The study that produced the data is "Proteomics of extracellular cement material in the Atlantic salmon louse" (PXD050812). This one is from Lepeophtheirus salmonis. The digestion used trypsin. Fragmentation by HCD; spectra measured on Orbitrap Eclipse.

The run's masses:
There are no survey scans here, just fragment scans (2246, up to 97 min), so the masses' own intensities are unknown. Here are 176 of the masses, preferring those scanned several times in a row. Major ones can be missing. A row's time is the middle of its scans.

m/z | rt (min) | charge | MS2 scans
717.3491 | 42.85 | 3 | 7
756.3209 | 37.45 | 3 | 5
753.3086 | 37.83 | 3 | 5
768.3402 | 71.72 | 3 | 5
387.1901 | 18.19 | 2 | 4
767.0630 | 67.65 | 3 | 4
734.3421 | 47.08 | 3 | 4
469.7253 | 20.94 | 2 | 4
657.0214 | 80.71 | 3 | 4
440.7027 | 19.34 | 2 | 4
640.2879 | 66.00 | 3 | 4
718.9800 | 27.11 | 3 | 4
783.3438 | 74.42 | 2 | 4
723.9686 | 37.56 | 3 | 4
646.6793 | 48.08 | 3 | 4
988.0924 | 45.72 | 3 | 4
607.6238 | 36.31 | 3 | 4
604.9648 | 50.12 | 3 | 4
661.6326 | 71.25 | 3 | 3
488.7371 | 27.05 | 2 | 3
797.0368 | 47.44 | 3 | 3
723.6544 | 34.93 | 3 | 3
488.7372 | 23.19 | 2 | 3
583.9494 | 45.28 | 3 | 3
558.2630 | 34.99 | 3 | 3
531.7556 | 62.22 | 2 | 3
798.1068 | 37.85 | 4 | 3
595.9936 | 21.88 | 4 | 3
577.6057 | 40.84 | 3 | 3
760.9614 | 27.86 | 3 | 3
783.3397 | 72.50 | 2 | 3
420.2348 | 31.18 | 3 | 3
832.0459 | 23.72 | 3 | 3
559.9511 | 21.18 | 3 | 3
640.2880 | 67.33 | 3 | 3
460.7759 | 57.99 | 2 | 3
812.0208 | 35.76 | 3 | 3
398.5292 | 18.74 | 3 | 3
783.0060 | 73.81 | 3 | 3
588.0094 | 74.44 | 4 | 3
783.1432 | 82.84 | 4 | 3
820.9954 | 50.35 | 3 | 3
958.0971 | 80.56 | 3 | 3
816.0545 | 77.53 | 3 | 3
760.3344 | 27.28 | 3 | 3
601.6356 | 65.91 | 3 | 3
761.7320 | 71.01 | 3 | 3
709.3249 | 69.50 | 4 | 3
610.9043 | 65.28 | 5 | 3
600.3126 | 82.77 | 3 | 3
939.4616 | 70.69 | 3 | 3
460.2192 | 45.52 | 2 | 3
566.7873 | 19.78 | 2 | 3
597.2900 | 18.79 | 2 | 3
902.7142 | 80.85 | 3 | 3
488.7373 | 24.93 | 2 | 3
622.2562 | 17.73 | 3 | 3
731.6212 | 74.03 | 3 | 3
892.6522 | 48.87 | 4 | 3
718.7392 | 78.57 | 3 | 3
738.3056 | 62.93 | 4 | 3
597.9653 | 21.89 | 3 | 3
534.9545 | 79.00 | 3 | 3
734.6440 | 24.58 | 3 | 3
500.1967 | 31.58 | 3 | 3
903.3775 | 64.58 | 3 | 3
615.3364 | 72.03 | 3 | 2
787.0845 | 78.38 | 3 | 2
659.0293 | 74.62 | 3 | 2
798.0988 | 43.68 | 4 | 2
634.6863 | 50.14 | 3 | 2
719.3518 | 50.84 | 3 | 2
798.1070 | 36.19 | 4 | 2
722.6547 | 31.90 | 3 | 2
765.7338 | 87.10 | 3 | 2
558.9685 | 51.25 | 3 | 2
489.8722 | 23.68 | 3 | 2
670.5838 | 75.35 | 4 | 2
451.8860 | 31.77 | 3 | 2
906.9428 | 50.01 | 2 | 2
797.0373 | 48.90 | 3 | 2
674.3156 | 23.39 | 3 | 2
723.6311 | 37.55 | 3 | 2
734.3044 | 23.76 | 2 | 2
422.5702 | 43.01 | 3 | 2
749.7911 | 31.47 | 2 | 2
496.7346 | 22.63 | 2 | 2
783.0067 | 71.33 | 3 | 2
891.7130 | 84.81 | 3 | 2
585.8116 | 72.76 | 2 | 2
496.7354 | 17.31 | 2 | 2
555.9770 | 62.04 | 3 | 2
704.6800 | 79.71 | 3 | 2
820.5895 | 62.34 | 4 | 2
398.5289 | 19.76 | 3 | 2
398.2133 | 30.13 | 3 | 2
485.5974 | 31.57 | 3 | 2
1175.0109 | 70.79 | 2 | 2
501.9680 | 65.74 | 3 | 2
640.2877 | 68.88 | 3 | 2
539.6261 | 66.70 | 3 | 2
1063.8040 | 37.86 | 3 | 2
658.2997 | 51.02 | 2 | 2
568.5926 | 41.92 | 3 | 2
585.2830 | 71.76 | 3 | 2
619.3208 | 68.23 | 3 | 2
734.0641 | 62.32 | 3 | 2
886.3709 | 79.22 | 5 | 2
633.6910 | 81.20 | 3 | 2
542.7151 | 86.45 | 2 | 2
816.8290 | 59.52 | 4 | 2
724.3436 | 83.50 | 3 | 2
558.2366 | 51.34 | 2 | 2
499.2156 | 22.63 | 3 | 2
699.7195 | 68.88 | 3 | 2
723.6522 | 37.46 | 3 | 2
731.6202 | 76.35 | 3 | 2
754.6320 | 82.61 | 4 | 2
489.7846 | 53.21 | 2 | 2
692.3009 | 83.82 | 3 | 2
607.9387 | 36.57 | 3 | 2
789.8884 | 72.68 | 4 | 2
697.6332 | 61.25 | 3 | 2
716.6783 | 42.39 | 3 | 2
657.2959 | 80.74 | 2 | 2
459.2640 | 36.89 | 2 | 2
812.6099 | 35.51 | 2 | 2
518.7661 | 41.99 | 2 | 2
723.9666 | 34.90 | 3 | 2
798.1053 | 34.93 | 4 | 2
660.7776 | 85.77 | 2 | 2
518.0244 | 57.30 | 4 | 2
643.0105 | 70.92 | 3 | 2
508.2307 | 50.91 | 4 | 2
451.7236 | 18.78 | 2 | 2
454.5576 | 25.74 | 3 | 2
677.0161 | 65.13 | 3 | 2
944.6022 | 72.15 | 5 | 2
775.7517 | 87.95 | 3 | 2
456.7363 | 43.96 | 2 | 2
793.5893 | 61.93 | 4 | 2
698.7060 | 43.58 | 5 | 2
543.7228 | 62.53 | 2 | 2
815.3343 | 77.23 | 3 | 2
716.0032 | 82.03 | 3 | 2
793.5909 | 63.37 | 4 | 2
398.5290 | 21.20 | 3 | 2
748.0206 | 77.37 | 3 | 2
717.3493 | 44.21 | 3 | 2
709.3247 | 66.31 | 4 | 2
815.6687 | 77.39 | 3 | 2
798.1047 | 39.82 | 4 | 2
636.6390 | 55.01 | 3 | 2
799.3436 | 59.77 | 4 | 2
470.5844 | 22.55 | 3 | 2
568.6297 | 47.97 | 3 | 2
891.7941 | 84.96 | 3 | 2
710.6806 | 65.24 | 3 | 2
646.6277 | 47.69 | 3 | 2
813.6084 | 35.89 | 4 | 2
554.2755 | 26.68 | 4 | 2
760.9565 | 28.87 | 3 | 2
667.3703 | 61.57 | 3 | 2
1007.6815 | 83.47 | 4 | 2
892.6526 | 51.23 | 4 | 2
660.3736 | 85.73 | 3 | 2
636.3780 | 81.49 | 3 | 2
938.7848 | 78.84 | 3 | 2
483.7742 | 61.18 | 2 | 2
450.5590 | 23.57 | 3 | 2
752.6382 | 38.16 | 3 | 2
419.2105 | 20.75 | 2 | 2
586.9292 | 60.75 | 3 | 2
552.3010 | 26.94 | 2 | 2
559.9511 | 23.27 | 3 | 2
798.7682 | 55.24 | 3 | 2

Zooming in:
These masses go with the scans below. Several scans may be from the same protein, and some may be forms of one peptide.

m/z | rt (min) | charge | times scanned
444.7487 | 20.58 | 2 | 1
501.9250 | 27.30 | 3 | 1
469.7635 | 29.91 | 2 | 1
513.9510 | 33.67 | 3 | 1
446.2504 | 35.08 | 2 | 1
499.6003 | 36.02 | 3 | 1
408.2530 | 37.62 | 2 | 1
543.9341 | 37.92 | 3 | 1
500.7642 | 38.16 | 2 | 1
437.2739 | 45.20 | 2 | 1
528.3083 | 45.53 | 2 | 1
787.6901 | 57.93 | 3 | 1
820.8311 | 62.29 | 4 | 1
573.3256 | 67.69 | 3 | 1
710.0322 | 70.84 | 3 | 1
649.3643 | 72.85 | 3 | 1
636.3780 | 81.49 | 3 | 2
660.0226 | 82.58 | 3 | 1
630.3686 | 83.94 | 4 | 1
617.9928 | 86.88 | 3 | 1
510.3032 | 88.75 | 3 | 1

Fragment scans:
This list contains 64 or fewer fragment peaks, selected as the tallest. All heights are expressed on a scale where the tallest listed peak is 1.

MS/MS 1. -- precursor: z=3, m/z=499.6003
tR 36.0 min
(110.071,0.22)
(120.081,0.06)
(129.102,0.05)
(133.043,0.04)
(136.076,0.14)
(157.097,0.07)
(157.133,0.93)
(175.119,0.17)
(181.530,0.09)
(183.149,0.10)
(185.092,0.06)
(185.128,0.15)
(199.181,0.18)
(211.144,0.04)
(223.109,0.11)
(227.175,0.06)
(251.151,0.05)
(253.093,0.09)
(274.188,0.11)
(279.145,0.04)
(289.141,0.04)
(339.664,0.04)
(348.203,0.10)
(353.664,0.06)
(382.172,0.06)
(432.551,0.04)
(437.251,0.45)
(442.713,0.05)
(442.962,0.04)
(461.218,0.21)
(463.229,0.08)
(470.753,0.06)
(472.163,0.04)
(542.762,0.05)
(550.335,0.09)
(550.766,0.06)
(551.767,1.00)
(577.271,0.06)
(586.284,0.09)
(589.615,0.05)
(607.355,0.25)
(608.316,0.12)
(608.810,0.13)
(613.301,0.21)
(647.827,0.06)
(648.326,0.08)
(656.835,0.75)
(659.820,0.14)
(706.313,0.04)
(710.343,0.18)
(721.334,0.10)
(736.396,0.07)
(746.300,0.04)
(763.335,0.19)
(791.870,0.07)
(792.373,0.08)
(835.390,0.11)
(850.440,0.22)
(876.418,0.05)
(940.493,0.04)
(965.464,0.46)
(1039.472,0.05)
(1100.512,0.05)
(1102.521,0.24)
Peak identities: 175.119 is y1 +R, 274.188 is y2 +V, 437.251 is y3 +Y, 550.335 is y4 +I, 607.355 is y5 +G, 736.396 is y6 +E, 850.440 is y7 +N, 965.464 is y8 +D, 1102.521 is y9 +H, 551.767 is y9++, 656.835 is y11++ +PL, 185.128 is b2 +AI, 542.762 is y9-H2O++, 647.827 is y11-H2O++, 648.326 is y11-NH3++, 157.133 is a2, 183.149 is internal IP-CO, 211.144 is internal IP, 251.151 is internal LH, 253.093 is internal HD, 348.203 is internal PLH, 463.229 is internal PLHD, 577.271 is internal PLHDN, 706.313 is internal PLHDNE, 110.071 is imm. H, 136.076 is imm. Y
Leading candidate: AIPLHDNEGIYVR (confidence 99%)
Protein: Major vault protein (A0A0K2U6N2)

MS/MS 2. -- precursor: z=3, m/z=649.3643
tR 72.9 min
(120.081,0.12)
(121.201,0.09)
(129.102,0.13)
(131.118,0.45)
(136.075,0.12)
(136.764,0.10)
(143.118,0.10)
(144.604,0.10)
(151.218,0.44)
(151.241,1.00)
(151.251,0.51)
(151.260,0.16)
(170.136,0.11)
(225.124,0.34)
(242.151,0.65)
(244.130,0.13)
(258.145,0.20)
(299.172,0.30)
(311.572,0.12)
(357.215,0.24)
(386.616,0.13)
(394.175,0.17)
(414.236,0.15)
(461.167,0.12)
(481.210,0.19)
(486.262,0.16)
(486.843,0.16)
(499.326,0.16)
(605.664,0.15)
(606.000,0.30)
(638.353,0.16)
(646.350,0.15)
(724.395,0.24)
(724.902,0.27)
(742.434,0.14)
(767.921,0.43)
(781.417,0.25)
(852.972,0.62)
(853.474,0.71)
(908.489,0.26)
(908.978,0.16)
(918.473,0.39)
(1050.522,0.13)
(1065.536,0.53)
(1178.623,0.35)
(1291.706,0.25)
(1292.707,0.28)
Peak identities: 781.417 is y6, 918.473 is y7 +H, 1065.536 is y8 +F, 1178.623 is y9 +L, 1291.706 is y10 +I, 646.350 is y10++, 724.395 is y12++ +GV, 767.921 is y13++ +S, 852.972 is y15++ +GI, 242.151 is b2 +LQ, 299.172 is b3 +G, 129.102 is y1-H2O, 258.145 is y2-NH3, 908.489 is y16-NH3++, 225.124 is b2-NH3, 638.353 is b7-NH3, 244.130 is internal SGV, 357.215 is internal ISGV, 120.081 is imm. F, 136.075 is imm. Y, 724.902 is y12++ iso1, 853.474 is y15++ iso1, 1292.707 is y10 iso1
Leading candidate: LQGISGVILFHETLYQK (confidence 99%)
Protein: Fructose-bisphosphate aldolase (A0A0K2TGP7)

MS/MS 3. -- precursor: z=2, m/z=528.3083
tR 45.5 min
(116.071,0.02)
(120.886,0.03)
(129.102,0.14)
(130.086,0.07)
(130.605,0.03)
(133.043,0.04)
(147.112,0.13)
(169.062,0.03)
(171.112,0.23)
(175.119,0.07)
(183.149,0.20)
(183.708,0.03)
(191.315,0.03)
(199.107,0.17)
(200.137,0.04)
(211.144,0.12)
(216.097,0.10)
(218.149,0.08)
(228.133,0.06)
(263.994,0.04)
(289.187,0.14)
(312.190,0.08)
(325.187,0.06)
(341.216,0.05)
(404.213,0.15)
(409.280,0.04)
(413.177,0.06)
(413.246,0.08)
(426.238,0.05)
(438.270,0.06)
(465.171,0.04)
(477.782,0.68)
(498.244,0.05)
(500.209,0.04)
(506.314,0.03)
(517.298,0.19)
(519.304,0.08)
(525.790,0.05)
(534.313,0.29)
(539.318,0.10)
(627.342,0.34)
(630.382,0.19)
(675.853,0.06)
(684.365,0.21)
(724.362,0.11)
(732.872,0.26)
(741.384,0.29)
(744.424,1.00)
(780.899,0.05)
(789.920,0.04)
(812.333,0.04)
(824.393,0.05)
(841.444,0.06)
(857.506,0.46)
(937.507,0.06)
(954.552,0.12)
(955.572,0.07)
Peak identities: 147.112 is y1 +K, 218.149 is y2 +A, 289.187 is y3 +A, 404.213 is y4 +D, 517.298 is y5 +I, 630.382 is y6 +L, 744.424 is y7 +N, 857.506 is y8 +I, 954.552 is y9 +P, 477.782 is y9++, 199.107 is b2 +TP, 312.190 is b3 +I, 426.238 is b4 +N, 539.318 is b5 +L, 129.102 is y1-H2O, 130.086 is y1-NH3, 200.137 is y2-H2O, 171.112 is a2, 519.304 is parent-H2O++, 183.149 is internal PI-CO, 211.144 is internal PI, 228.133 is internal IN, 325.187 is internal PIN, 341.216 is internal INL, 438.270 is internal PINL
Leading candidate: TPINLIDAAK (confidence 99%)
Protein: Major vault protein (A0A0K2U6N2)

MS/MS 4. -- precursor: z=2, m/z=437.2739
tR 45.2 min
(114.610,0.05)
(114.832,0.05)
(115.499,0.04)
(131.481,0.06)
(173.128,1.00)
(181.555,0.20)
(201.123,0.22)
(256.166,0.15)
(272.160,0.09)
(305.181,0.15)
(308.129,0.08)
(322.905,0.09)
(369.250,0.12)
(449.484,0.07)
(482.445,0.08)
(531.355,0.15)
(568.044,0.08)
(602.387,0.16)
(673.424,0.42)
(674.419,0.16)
Peak identities: 305.181 is y3 +ASK, 531.355 is y5 +LI, 602.387 is y6 +A, 673.424 is y7 +A, 201.123 is b2 +SL, 272.160 is b3 +A, 173.128 is a2, 256.166 is internal LAA, 369.250 is internal LAAL
Leading candidate: SLAALIASK (confidence 99%)
Protein: 26S proteasome non-ATPase regulatory subunit 1 (LSAA_10873, A0A7R8HAN6)

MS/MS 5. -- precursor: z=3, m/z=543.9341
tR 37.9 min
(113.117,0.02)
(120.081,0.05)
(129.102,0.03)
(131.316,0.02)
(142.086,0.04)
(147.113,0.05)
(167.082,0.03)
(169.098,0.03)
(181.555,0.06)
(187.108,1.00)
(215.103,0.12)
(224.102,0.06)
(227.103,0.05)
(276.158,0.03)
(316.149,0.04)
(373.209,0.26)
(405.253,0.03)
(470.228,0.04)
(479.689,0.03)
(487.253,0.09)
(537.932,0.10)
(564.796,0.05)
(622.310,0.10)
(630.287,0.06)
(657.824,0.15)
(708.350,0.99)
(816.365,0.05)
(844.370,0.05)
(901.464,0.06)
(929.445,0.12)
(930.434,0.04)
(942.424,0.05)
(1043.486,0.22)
Peak identities: 147.113 is y1 +K, 276.158 is y2 +E, 373.209 is y3 +P, 187.108 is y3++, 487.253 is y4 +N, 564.796 is y9++, 622.310 is y10++ +D, 657.824 is y11++ +A, 708.350 is y12++ +T, 215.103 is b2 +DV, 316.149 is b3 +T, 844.370 is b8, 129.102 is y1-H2O, 470.228 is y4-NH3, 537.932 is parent-H2O+++, 227.103 is internal PE
Leading candidate: DVTADRGEWINPEK (confidence 99%)
Protein: Major vault protein (A0A0K2U6N2)

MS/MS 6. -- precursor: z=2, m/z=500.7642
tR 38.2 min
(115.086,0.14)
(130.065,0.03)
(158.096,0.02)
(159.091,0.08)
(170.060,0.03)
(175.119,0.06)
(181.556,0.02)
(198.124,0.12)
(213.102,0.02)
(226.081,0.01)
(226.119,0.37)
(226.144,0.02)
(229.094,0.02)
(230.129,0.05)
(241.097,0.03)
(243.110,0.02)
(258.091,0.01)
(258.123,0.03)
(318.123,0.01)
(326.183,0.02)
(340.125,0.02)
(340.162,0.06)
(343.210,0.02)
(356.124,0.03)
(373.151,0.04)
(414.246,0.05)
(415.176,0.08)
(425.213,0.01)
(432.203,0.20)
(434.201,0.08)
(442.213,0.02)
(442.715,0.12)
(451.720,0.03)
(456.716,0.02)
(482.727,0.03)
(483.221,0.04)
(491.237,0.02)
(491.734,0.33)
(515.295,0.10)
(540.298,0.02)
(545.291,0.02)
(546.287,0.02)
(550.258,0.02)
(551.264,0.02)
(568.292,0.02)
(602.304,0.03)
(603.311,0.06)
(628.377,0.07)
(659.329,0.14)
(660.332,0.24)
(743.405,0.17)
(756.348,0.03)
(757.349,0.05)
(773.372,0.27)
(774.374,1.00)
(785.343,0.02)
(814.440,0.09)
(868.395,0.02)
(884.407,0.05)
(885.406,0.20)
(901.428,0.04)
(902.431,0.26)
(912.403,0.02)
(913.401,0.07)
Peak identities: 175.119 is y1 +R, 343.210 is y3 +PA, 414.246 is y4 +A, 515.295 is y5 +T, 628.377 is y6 +L, 743.405 is y7 +D, 814.440 is y8 +A, 258.123 is b2 +WA, 373.151 is b3 +D, 326.183 is y3-NH3, 230.129 is a2, 159.091 is imm. W
Leading candidate: WADLTAPAR (confidence 90%)
Protein: aldehyde dehydrogenase (NAD(+)) (A0A0K2TK77)

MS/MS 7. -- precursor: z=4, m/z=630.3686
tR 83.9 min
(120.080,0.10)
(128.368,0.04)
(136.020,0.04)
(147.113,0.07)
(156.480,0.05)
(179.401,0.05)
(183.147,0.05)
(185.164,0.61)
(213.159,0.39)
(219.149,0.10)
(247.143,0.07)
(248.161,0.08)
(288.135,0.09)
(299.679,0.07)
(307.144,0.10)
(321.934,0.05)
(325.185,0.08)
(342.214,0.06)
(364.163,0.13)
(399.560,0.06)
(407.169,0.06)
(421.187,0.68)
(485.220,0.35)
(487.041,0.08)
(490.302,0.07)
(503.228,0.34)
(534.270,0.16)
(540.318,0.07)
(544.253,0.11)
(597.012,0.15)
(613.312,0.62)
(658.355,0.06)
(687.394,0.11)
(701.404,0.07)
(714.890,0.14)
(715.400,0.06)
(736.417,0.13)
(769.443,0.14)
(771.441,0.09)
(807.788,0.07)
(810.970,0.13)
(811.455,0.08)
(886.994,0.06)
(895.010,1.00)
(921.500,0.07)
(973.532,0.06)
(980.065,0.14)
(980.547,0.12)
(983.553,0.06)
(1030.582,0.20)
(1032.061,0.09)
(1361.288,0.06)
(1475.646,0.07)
Peak identities: 147.113 is y1 +K, 248.161 is y2 +T, 921.500 is y8, 810.970 is y14++, 895.010 is y16++ +PA, 597.012 is y16+++, 980.065 is y18++ +GL, 1030.582 is y19++ +T, 687.394 is y19+++, 736.417 is y20+++ +F, 769.443 is y21+++ +V, 213.159 is b2 +VL, 185.164 is a2, 219.149 is internal VF-CO, 247.143 is internal VF, 120.080 is imm. F
Leading candidate: VLVFTGLPAHRPPLVDFANLITK (confidence 90%)
Protein: Uncharacterized protein (A0A0K2T810)

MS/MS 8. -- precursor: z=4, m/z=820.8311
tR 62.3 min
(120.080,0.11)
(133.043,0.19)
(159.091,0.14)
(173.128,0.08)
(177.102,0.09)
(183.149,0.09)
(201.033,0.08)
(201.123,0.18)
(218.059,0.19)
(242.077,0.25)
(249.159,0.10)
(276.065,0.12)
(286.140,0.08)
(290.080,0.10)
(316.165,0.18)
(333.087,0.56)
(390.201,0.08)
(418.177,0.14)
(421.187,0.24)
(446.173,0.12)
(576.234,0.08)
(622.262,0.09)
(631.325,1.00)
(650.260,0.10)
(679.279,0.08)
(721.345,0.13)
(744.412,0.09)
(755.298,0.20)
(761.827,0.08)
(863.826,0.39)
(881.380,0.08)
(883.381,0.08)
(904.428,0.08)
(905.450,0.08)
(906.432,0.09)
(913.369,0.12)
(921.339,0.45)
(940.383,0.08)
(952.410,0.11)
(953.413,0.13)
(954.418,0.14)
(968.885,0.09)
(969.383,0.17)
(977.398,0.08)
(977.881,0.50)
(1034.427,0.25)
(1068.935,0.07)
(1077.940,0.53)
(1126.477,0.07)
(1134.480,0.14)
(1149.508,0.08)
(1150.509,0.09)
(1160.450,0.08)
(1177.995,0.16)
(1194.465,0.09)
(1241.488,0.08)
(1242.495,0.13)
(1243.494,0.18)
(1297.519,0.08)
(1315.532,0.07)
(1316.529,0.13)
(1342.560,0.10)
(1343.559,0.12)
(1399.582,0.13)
Peak identities: none made
Leading candidate: unassigned
A peptide near this m/z would explain some peaks: C(+57.02)IHPNVC(+57.02)AC(+57.02)EVGWDGPNC(+57.02)DEC(+57.02)IPLGGC(+57.02)K (4+, m/z 819.34): 421.187 is y4, 631.325 is y6, 721.345 is b6, 744.412 is y7, 881.380 is b7, 952.410 is b8, 1241.488 is b10

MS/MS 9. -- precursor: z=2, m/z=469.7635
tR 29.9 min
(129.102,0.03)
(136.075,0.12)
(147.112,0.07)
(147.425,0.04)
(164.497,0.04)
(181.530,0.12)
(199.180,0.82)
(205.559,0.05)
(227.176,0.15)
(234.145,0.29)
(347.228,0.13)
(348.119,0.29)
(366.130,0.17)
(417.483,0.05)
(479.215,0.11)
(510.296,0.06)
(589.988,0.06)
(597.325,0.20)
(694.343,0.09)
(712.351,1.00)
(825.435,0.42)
Peak identities: 147.112 is y1 +K, 234.145 is y2 +S, 347.228 is y3 +I, 510.296 is y4 +Y, 597.325 is y5 +S, 712.351 is y6 +D, 825.435 is y7 +I, 227.176 is b2 +II, 129.102 is y1-H2O, 694.343 is y6-H2O, 199.180 is a2, 348.119 is internal DSY-H2O, 366.130 is internal DSY, 479.215 is internal IDSY, 136.075 is imm. Y
Leading candidate: IIDSYISK (confidence 99%)
Protein: 26S proteasome non-ATPase regulatory subunit 1 (LSAA_10873, A0A7R8HAN6)

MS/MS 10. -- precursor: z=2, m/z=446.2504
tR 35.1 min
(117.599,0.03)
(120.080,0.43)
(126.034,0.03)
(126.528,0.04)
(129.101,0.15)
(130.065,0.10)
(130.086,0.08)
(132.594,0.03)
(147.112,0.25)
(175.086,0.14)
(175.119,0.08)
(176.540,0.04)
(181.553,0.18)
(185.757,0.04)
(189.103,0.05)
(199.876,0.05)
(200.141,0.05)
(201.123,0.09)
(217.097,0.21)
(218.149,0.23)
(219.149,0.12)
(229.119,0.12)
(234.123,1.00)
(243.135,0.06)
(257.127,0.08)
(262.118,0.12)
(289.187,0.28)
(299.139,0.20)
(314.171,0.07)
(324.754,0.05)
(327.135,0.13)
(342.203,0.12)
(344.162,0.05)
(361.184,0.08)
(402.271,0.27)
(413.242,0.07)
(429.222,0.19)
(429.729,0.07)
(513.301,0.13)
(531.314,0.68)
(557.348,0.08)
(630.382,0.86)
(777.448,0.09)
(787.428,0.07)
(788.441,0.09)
Peak identities: 147.112 is y1 +K, 218.149 is y2 +A, 289.187 is y3 +A, 402.271 is y4 +L, 531.314 is y5 +E, 630.382 is y6 +V, 777.448 is y7 +F, 262.118 is b2 +NF, 361.184 is b3 +V, 129.101 is y1-H2O, 130.086 is y1-NH3, 200.141 is y2-H2O, 201.123 is y2-NH3, 513.301 is y5-H2O, 344.162 is b3-NH3, 234.123 is a2, 229.119 is internal VE, 243.135 is internal EL, 314.171 is internal ELA, 342.203 is internal VEL, 120.080 is imm. F
Leading candidate: NFVELAAK (confidence 99%)
Protein: Peptidyl-prolyl cis-trans isomerase (CYP5, C1BVN9)

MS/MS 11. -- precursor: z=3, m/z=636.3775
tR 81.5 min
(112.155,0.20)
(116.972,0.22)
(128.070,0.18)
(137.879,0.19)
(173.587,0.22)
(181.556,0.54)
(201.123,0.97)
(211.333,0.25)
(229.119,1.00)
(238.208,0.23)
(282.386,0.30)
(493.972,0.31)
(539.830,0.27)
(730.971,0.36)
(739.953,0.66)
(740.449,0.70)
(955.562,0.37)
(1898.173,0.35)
Peak identities: 955.562 is y9, 739.953 is y14++, 229.119 is b2 +VE, 201.123 is a2, 740.449 is y14++ iso1
Leading candidate: VEVTPLTIVHSSSALLLK (confidence 60%)
Protein: Major vault protein (A0A0K2U6N2), if the peptide is right

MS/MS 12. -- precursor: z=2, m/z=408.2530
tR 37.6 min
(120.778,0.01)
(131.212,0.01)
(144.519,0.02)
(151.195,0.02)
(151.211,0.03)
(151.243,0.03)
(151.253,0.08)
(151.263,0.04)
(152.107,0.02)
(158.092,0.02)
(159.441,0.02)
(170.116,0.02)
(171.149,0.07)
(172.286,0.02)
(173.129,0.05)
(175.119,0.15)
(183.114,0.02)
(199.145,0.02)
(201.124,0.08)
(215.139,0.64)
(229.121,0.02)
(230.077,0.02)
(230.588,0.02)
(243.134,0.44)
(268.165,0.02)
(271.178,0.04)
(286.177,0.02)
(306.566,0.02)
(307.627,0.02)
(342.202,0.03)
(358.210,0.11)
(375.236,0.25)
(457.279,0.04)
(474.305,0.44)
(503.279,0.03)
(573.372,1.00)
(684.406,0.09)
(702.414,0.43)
Peak identities: 175.119 is y1 +R, 375.236 is y3 +SL, 474.305 is y4 +V, 573.372 is y5 +V, 702.414 is y6 +E, 243.134 is b2 +LE, 342.202 is b3 +V, 158.092 is y1-NH3, 271.178 is y2-NH3, 358.210 is y3-NH3, 457.279 is y4-NH3, 684.406 is y6-H2O, 215.139 is a2, 171.149 is internal VV-CO, 173.129 is internal SL-CO, 183.114 is internal SL-H2O, 199.145 is internal VV, 201.124 is internal SL, 229.121 is internal EV, 268.165 is internal VVS-H2O, 286.177 is internal VVS
Leading candidate: LEVVSLR (confidence 99%)
Protein: hypothetical protein (LSAA_12263, A0A7R8HAS0)

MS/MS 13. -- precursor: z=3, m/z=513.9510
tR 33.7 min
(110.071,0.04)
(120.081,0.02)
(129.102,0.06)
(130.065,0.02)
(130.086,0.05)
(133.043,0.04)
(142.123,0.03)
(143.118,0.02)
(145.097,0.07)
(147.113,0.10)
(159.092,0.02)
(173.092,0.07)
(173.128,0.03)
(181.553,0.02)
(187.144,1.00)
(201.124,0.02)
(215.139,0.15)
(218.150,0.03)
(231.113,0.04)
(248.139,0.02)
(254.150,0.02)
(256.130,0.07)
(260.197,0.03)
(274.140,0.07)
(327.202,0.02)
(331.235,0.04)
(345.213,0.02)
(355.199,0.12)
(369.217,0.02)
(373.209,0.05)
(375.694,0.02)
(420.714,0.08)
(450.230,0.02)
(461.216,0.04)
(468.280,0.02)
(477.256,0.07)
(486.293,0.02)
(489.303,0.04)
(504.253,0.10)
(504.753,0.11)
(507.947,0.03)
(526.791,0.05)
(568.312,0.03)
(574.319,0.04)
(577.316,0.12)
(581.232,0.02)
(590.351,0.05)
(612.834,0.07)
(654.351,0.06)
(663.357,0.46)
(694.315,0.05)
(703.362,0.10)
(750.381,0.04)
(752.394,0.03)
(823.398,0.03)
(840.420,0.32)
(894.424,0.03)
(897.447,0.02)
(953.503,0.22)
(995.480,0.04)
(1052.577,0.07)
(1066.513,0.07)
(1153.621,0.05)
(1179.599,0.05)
Peak identities: 147.113 is y1 +K, 260.197 is y2 +L, 331.235 is y3 +A, 574.319 is y5 +NE, 703.362 is y6 +E, 840.420 is y7 +H, 420.714 is y7++, 953.503 is y8 +I, 477.256 is y8++, 1052.577 is y9 +V, 526.791 is y9++, 1153.621 is y10 +T, 577.316 is y10++, 612.834 is y11++ +A, 663.357 is y12++ +T, 215.139 is b2 +TI, 129.102 is y1-H2O, 130.086 is y1-NH3, 823.398 is y7-NH3, 568.312 is y10-H2O++, 654.351 is y12-H2O++, 369.217 is b4-H2O, 187.144 is a2, 507.947 is parent-H2O+++, 145.097 is internal TA-CO, 173.092 is internal TA, 173.128 is internal TV-CO, 201.124 is internal TV, 256.130 is internal TAT-H2O, 274.140 is internal TAT, 373.209 is internal TATV, 110.071 is imm. H
Leading candidate: TITATVIHENEALK (confidence 99%)
Protein: Major vault protein (A0A0K2U6N2)

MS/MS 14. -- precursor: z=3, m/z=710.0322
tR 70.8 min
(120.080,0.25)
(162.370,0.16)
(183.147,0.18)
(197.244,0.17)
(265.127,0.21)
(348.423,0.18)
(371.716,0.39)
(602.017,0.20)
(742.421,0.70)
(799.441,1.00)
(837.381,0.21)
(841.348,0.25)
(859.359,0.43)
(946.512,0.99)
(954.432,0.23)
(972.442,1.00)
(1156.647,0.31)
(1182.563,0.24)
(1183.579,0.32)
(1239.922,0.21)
Peak identities: 742.421 is y7, 371.716 is y7++, 799.441 is y8 +G, 946.512 is y9 +F, 1156.647 is y11 +PL, 265.127 is b4++, 859.359 is b7 +DTN, 972.442 is b8 +L, 841.348 is b7-H2O, 954.432 is b8-H2O, 120.080 is imm. F
Leading candidate: EVYHDTNLPLFGPNSIVGR (confidence 90%)
Protein: Superoxide dismutase copper/zinc binding domain-containing protein (LSAA_6364, A0A7R8CNV5)

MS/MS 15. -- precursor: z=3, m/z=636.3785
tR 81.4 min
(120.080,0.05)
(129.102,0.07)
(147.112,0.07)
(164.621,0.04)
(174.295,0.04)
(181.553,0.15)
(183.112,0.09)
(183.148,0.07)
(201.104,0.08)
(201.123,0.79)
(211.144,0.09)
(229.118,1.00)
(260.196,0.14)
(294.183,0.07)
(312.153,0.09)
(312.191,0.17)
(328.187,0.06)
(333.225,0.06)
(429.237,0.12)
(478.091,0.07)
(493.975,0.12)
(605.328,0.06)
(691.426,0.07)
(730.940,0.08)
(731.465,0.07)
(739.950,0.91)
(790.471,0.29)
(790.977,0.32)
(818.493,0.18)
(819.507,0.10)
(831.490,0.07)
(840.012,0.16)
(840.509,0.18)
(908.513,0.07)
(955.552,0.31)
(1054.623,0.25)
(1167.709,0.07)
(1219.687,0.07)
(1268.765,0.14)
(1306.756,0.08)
Peak identities: 147.112 is y1 +K, 260.196 is y2 +L, 731.465 is y7, 818.493 is y8 +S, 955.552 is y9 +H, 1054.623 is y10 +V, 1167.709 is y11 +I, 1268.765 is y12 +T, 691.426 is y13++ +L, 739.950 is y14++ +P, 790.471 is y15++ +T, 840.012 is y16++ +V, 229.118 is b2 +VE, 328.187 is b3 +V, 429.237 is b4 +T, 129.102 is y1-H2O, 730.940 is y14-H2O++, 831.490 is y16-NH3++, 201.123 is a2, 183.148 is internal PL-CO, 211.144 is internal PL, 294.183 is internal TPL-H2O, 312.191 is internal TPL, 790.977 is y15++ iso1, 840.509 is y16++ iso1
Leading candidate: VEVTPLTIVHSSSALLLK (confidence 99%)
Protein: Major vault protein (A0A0K2U6N2)

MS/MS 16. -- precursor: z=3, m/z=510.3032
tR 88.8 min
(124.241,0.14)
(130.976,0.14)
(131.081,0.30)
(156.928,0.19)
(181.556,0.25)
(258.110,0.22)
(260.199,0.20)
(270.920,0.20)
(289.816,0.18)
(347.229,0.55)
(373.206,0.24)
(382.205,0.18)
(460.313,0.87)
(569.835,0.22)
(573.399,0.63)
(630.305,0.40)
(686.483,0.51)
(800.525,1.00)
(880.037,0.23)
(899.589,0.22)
Peak identities: 260.199 is y2 +LK, 347.229 is y3 +S, 460.313 is y4 +L, 573.399 is y5 +L, 686.483 is y6 +L, 800.525 is y7 +N, 899.589 is y8 +V, 373.206 is b4, 630.305 is b6 +QE, 131.081 is a2, 258.110 is internal QE
Leading candidate: SAITQEVNLLLSLK (confidence 99%)
Protein: proline--tRNA ligase (LSAA_14589, A0A7R8D5X2)

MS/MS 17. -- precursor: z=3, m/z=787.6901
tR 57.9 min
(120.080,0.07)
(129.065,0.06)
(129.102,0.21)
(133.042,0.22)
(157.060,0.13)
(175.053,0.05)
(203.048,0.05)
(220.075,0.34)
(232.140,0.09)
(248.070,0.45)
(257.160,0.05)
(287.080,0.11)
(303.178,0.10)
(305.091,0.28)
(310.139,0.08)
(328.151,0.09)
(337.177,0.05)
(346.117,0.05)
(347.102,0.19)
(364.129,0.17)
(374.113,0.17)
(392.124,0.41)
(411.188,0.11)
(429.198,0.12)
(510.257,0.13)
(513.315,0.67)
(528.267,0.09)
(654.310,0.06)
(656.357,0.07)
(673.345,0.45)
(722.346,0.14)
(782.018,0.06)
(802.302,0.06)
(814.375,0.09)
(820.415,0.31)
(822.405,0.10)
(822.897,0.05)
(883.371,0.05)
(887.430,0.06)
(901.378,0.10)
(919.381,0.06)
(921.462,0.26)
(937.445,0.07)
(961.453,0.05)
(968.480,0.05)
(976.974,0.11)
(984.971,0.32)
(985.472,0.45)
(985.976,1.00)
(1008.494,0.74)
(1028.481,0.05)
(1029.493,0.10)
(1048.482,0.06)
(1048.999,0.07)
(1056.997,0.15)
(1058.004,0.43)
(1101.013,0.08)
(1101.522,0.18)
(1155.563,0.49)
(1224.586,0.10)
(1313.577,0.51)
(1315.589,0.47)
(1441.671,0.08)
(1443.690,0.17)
Peak identities: none made
Leading candidate: not identified
A peptide near this m/z would explain some peaks: C(+57.02)SGSPTETVKC(+57.02)FSTFC(+57.02)PIAGR (3+, m/z 788.03): 232.140 is y2, 248.070 is b2, 303.178 is y3, 305.091 is b3, 392.124 is b4, 513.315 is y5, 673.345 is y6, 820.415 is y7, 919.381 is b9, 921.462 is y8, 1008.494 is y9, 1155.563 is y10, 1315.589 is y11, 1443.690 is y12

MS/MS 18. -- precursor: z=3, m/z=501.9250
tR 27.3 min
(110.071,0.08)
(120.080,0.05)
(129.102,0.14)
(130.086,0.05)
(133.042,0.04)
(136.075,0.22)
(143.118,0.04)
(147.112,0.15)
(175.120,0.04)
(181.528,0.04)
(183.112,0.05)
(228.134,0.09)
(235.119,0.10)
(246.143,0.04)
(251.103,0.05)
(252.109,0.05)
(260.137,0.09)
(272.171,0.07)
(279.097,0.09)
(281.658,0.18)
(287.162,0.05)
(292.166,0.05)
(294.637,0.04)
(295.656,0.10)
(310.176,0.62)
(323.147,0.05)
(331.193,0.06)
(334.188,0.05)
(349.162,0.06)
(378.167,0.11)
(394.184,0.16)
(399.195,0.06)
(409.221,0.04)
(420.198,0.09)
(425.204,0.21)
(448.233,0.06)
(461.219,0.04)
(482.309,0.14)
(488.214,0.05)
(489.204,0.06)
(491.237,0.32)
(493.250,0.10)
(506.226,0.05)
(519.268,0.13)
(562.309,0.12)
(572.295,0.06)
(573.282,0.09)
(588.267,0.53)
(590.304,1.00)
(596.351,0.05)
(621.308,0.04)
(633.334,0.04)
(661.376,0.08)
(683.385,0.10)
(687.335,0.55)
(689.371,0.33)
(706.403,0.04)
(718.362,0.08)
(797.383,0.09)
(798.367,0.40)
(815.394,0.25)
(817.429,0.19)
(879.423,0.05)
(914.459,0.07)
Peak identities: 147.112 is y1 +K, 310.176 is y2 +Y, 425.204 is y3 +D, 588.267 is y4 +Y, 294.637 is y4++, 687.335 is y5 +V, 815.394 is y6 +Q, 914.459 is y7 +V, 493.250 is y8++ +A, 334.188 is b3 +VPH, 448.233 is b4 +N, 519.268 is b5 +A, 260.137 is b5++, 590.304 is b6 +A, 295.656 is b6++, 689.371 is b7 +V, 817.429 is b8 +Q, 409.221 is b8++, 129.102 is y1-H2O, 130.086 is y1-NH3, 292.166 is y2-H2O, 797.383 is y6-H2O, 798.367 is y6-NH3, 399.195 is y6-H2O++, 572.295 is b6-H2O, 573.282 is b6-NH3, 562.309 is a6, 661.376 is a7, 228.134 is internal VQ, 235.119 is internal PH, 251.103 is internal YD-CO, 252.109 is internal HN, 279.097 is internal YD, 323.147 is internal HNA, 349.162 is internal PHN, 378.167 is internal VYD, 394.184 is internal HNAA, 420.198 is internal PHNA, 491.237 is internal PHNAA, 506.226 is internal QVYD, 110.071 is imm. H, 136.075 is imm. Y
Leading candidate: VPHNAAVQVYDYK (confidence 99%)
Protein: Major vault protein (A0A0K2U6N2)

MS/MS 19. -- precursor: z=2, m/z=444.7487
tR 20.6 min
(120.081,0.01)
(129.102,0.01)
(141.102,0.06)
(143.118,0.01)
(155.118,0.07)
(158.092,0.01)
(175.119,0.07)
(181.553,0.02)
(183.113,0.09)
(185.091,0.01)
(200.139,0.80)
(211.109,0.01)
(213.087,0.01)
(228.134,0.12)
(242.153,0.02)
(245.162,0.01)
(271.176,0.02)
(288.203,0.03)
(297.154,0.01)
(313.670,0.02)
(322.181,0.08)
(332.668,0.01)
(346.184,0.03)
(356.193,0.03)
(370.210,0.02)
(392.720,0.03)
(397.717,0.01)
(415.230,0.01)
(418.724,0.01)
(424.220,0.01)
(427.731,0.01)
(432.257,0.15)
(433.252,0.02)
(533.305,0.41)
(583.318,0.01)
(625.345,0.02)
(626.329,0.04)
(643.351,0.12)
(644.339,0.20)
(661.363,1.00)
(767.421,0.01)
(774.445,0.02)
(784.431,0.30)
Peak identities: 175.119 is y1 +R, 288.203 is y2 +I, 432.257 is y4 +GS, 533.305 is y5 +T, 661.363 is y6 +Q, 774.445 is y7 +I, 228.134 is b2 +NI, 356.193 is b3 +Q, 158.092 is y1-NH3, 271.176 is y2-NH3, 415.230 is y4-NH3, 643.351 is y6-H2O, 644.339 is y6-NH3, 322.181 is y6-H2O++, 211.109 is b2-NH3, 200.139 is a2
Leading candidate: NIQTGSIR (confidence 99%)
Protein: Major vault protein (A0A0K2U6N2)

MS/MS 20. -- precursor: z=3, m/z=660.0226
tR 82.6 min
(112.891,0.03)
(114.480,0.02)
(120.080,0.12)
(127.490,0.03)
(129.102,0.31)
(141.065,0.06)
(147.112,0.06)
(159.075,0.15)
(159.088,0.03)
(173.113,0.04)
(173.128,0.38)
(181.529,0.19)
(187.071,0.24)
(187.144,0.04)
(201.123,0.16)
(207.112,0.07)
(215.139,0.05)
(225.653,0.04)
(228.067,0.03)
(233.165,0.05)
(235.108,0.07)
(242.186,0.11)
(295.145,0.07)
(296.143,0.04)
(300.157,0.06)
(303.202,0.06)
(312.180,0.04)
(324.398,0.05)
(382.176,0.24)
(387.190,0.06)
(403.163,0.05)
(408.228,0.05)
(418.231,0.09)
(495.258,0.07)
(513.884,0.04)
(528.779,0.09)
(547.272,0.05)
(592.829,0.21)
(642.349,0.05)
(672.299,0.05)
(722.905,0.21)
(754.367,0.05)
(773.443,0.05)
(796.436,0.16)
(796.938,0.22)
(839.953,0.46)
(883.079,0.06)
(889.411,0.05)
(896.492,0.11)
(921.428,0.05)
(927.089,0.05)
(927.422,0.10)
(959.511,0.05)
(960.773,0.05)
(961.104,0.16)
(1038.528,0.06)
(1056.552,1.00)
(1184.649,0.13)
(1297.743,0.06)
Peak identities: 147.112 is y1 +K, 303.202 is y3 +GV, 418.231 is y4 +D, 547.272 is y5 +E, 773.443 is y7 +IL, 959.511 is y9 +GE, 1056.552 is y10 +P, 528.779 is y10++, 1184.649 is y11 +K, 592.829 is y11++, 1297.743 is y12 +L, 722.905 is y13++ +F, 796.436 is y14++ +F, 839.953 is y15++ +S, 896.492 is y16++ +I, 187.071 is b2 +GE, 300.157 is b3 +I, 387.190 is b4 +S, 129.102 is y1-H2O, 642.349 is y6-H2O, 1038.528 is y10-H2O, 159.075 is a2, 173.128 is internal IS-CO, 201.123 is internal IS, 207.112 is internal SF-CO, 235.108 is internal SF, 242.186 is internal LK, 295.145 is internal FF, 382.176 is internal SFF, 408.228 is internal FFL, 495.258 is internal ISFF, 120.080 is imm. F, 796.938 is y14++ iso1
Leading candidate: GEISFFLKPGEILEDGVK (confidence 99%)
Protein: Major vault protein (A0A0K2U6N2)

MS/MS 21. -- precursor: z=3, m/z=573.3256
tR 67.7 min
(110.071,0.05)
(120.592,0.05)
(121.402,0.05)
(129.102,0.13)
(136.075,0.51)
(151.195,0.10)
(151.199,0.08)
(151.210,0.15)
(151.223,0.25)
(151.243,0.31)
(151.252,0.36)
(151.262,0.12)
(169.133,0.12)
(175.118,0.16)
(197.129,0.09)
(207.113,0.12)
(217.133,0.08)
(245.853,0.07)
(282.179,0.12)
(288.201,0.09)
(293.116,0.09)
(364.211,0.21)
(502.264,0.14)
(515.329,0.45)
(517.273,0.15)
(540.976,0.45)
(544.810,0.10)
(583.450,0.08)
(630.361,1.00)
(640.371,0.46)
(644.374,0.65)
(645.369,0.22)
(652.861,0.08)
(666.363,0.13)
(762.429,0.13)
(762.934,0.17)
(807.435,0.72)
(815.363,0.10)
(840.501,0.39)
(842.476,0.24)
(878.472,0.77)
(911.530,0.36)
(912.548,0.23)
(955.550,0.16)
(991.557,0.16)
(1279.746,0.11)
Peak identities: 175.118 is y1 +R, 288.201 is y2 +L, 515.329 is y4 +NI, 644.374 is y5 +E, 807.435 is y6 +Y, 878.472 is y7 +A, 991.557 is y8 +L, 544.810 is y9++ +P, 517.273 is b5, 630.361 is b6 +L, 364.211 is b7++ +P, 840.501 is b8 +L, 911.530 is b9 +A, 282.179 is internal PLA, 293.116 is internal YE, 502.264 is internal PGAYL, 136.075 is imm. Y
Leading candidate: KPGAYLPLAYENILR (confidence 99%)
Protein: Major vault protein (A0A0K2U6N2)

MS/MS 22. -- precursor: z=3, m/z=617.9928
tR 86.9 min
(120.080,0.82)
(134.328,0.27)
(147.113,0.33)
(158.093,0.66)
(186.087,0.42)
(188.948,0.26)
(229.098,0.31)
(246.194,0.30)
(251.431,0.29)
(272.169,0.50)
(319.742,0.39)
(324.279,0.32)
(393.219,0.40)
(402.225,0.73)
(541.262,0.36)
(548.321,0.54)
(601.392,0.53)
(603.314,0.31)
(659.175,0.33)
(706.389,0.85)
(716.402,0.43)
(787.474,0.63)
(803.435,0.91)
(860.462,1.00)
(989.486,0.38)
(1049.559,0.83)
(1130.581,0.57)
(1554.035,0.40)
Peak identities: 272.169 is y2 +PR, 548.321 is y4 +YI, 706.389 is y6 +GT, 803.435 is y7 +P, 402.225 is y7++, 860.462 is y8 +G, 989.486 is y9 +E, 603.314 is b6, 716.402 is b7 +L, 158.093 is y1-NH3, 393.219 is y7-H2O++, 120.080 is imm. F
Leading candidate: VAGDLFLFEGPGTYIPR (confidence 99%)
Protein: a variant or close relative of Major vault protein (A0A0K2U6N2)

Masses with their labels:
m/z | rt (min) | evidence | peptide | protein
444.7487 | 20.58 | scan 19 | NIQTGSIR | Major vault protein (A0A0K2U6N2)
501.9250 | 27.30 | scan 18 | VPHNAAVQVYDYK | Major vault protein (A0A0K2U6N2)
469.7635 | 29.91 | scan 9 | IIDSYISK | 26S proteasome non-ATPase regulatory subunit 1 (A0A7R8HAN6)
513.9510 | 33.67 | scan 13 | TITATVIHENEALK | Major vault protein (A0A0K2U6N2)
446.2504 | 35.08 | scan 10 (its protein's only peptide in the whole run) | NFVELAAK | CYP5 (rests on one peptide)
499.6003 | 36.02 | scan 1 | AIPLHDNEGIYVR | Major vault protein (A0A0K2U6N2)
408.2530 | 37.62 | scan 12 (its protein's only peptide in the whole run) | LEVVSLR | hypothetical protein (A0A7R8HAS0) (rests on one peptide)
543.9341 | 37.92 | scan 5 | DVTADRGEWINPEK | Major vault protein (A0A0K2U6N2)
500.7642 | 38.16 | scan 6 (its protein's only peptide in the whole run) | WADLTAPAR | aldehyde dehydrogenase (NAD(+)) (A0A0K2TK77) (rests on one peptide)
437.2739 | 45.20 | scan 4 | SLAALIASK | 26S proteasome non-ATPase regulatory subunit 1 (A0A7R8HAN6)
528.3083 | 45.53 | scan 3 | TPINLIDAAK | Major vault protein (A0A0K2U6N2)
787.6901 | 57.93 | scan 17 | unknown | -
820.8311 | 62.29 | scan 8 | unknown | -
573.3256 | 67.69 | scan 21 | KPGAYLPLAYENILR | Major vault protein (A0A0K2U6N2)
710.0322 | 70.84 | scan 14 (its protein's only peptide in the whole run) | EVYHDTNLPLFGPNSIVGR | Superoxide dismutase copper/zinc binding domain-containing protein (A0A7R8CNV5) (rests on one peptide)
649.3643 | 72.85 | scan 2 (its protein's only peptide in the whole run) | LQGISGVILFHETLYQK | Fructose-bisphosphate aldolase (A0A0K2TGP7) (rests on one peptide)
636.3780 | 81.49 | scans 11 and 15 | VEVTPLTIVHSSSALLLK | Major vault protein (A0A0K2U6N2)
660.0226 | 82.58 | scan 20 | GEISFFLKPGEILEDGVK | Major vault protein (A0A0K2U6N2)
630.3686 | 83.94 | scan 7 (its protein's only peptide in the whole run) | VLVFTGLPAHRPPLVDFANLITK | Uncharacterized protein (A0A0K2T810) (rests on one peptide)
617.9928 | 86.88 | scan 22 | VAGDLFLFEGPGTYIPR | a variant or close relative of Major vault protein (A0A0K2U6N2)
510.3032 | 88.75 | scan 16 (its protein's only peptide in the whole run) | SAITQEVNLLLSLK | proline--tRNA ligase (A0A7R8D5X2) (rests on one peptide)

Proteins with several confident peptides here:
- Scans 1, 3, 5, 13, 15, 18, 19, 20, 21 and 22: 10 peptides of Major vault protein (A0A0K2U6N2) or of its close relatives. Scan 11 may belong here too.
- Scans 4 and 9: 2 peptides of 26S proteasome non-ATPase regulatory subunit 1 (LSAA_10873, A0A7R8HAN6). These scans cover residues 61-69 and 107-114 of its 865 residues.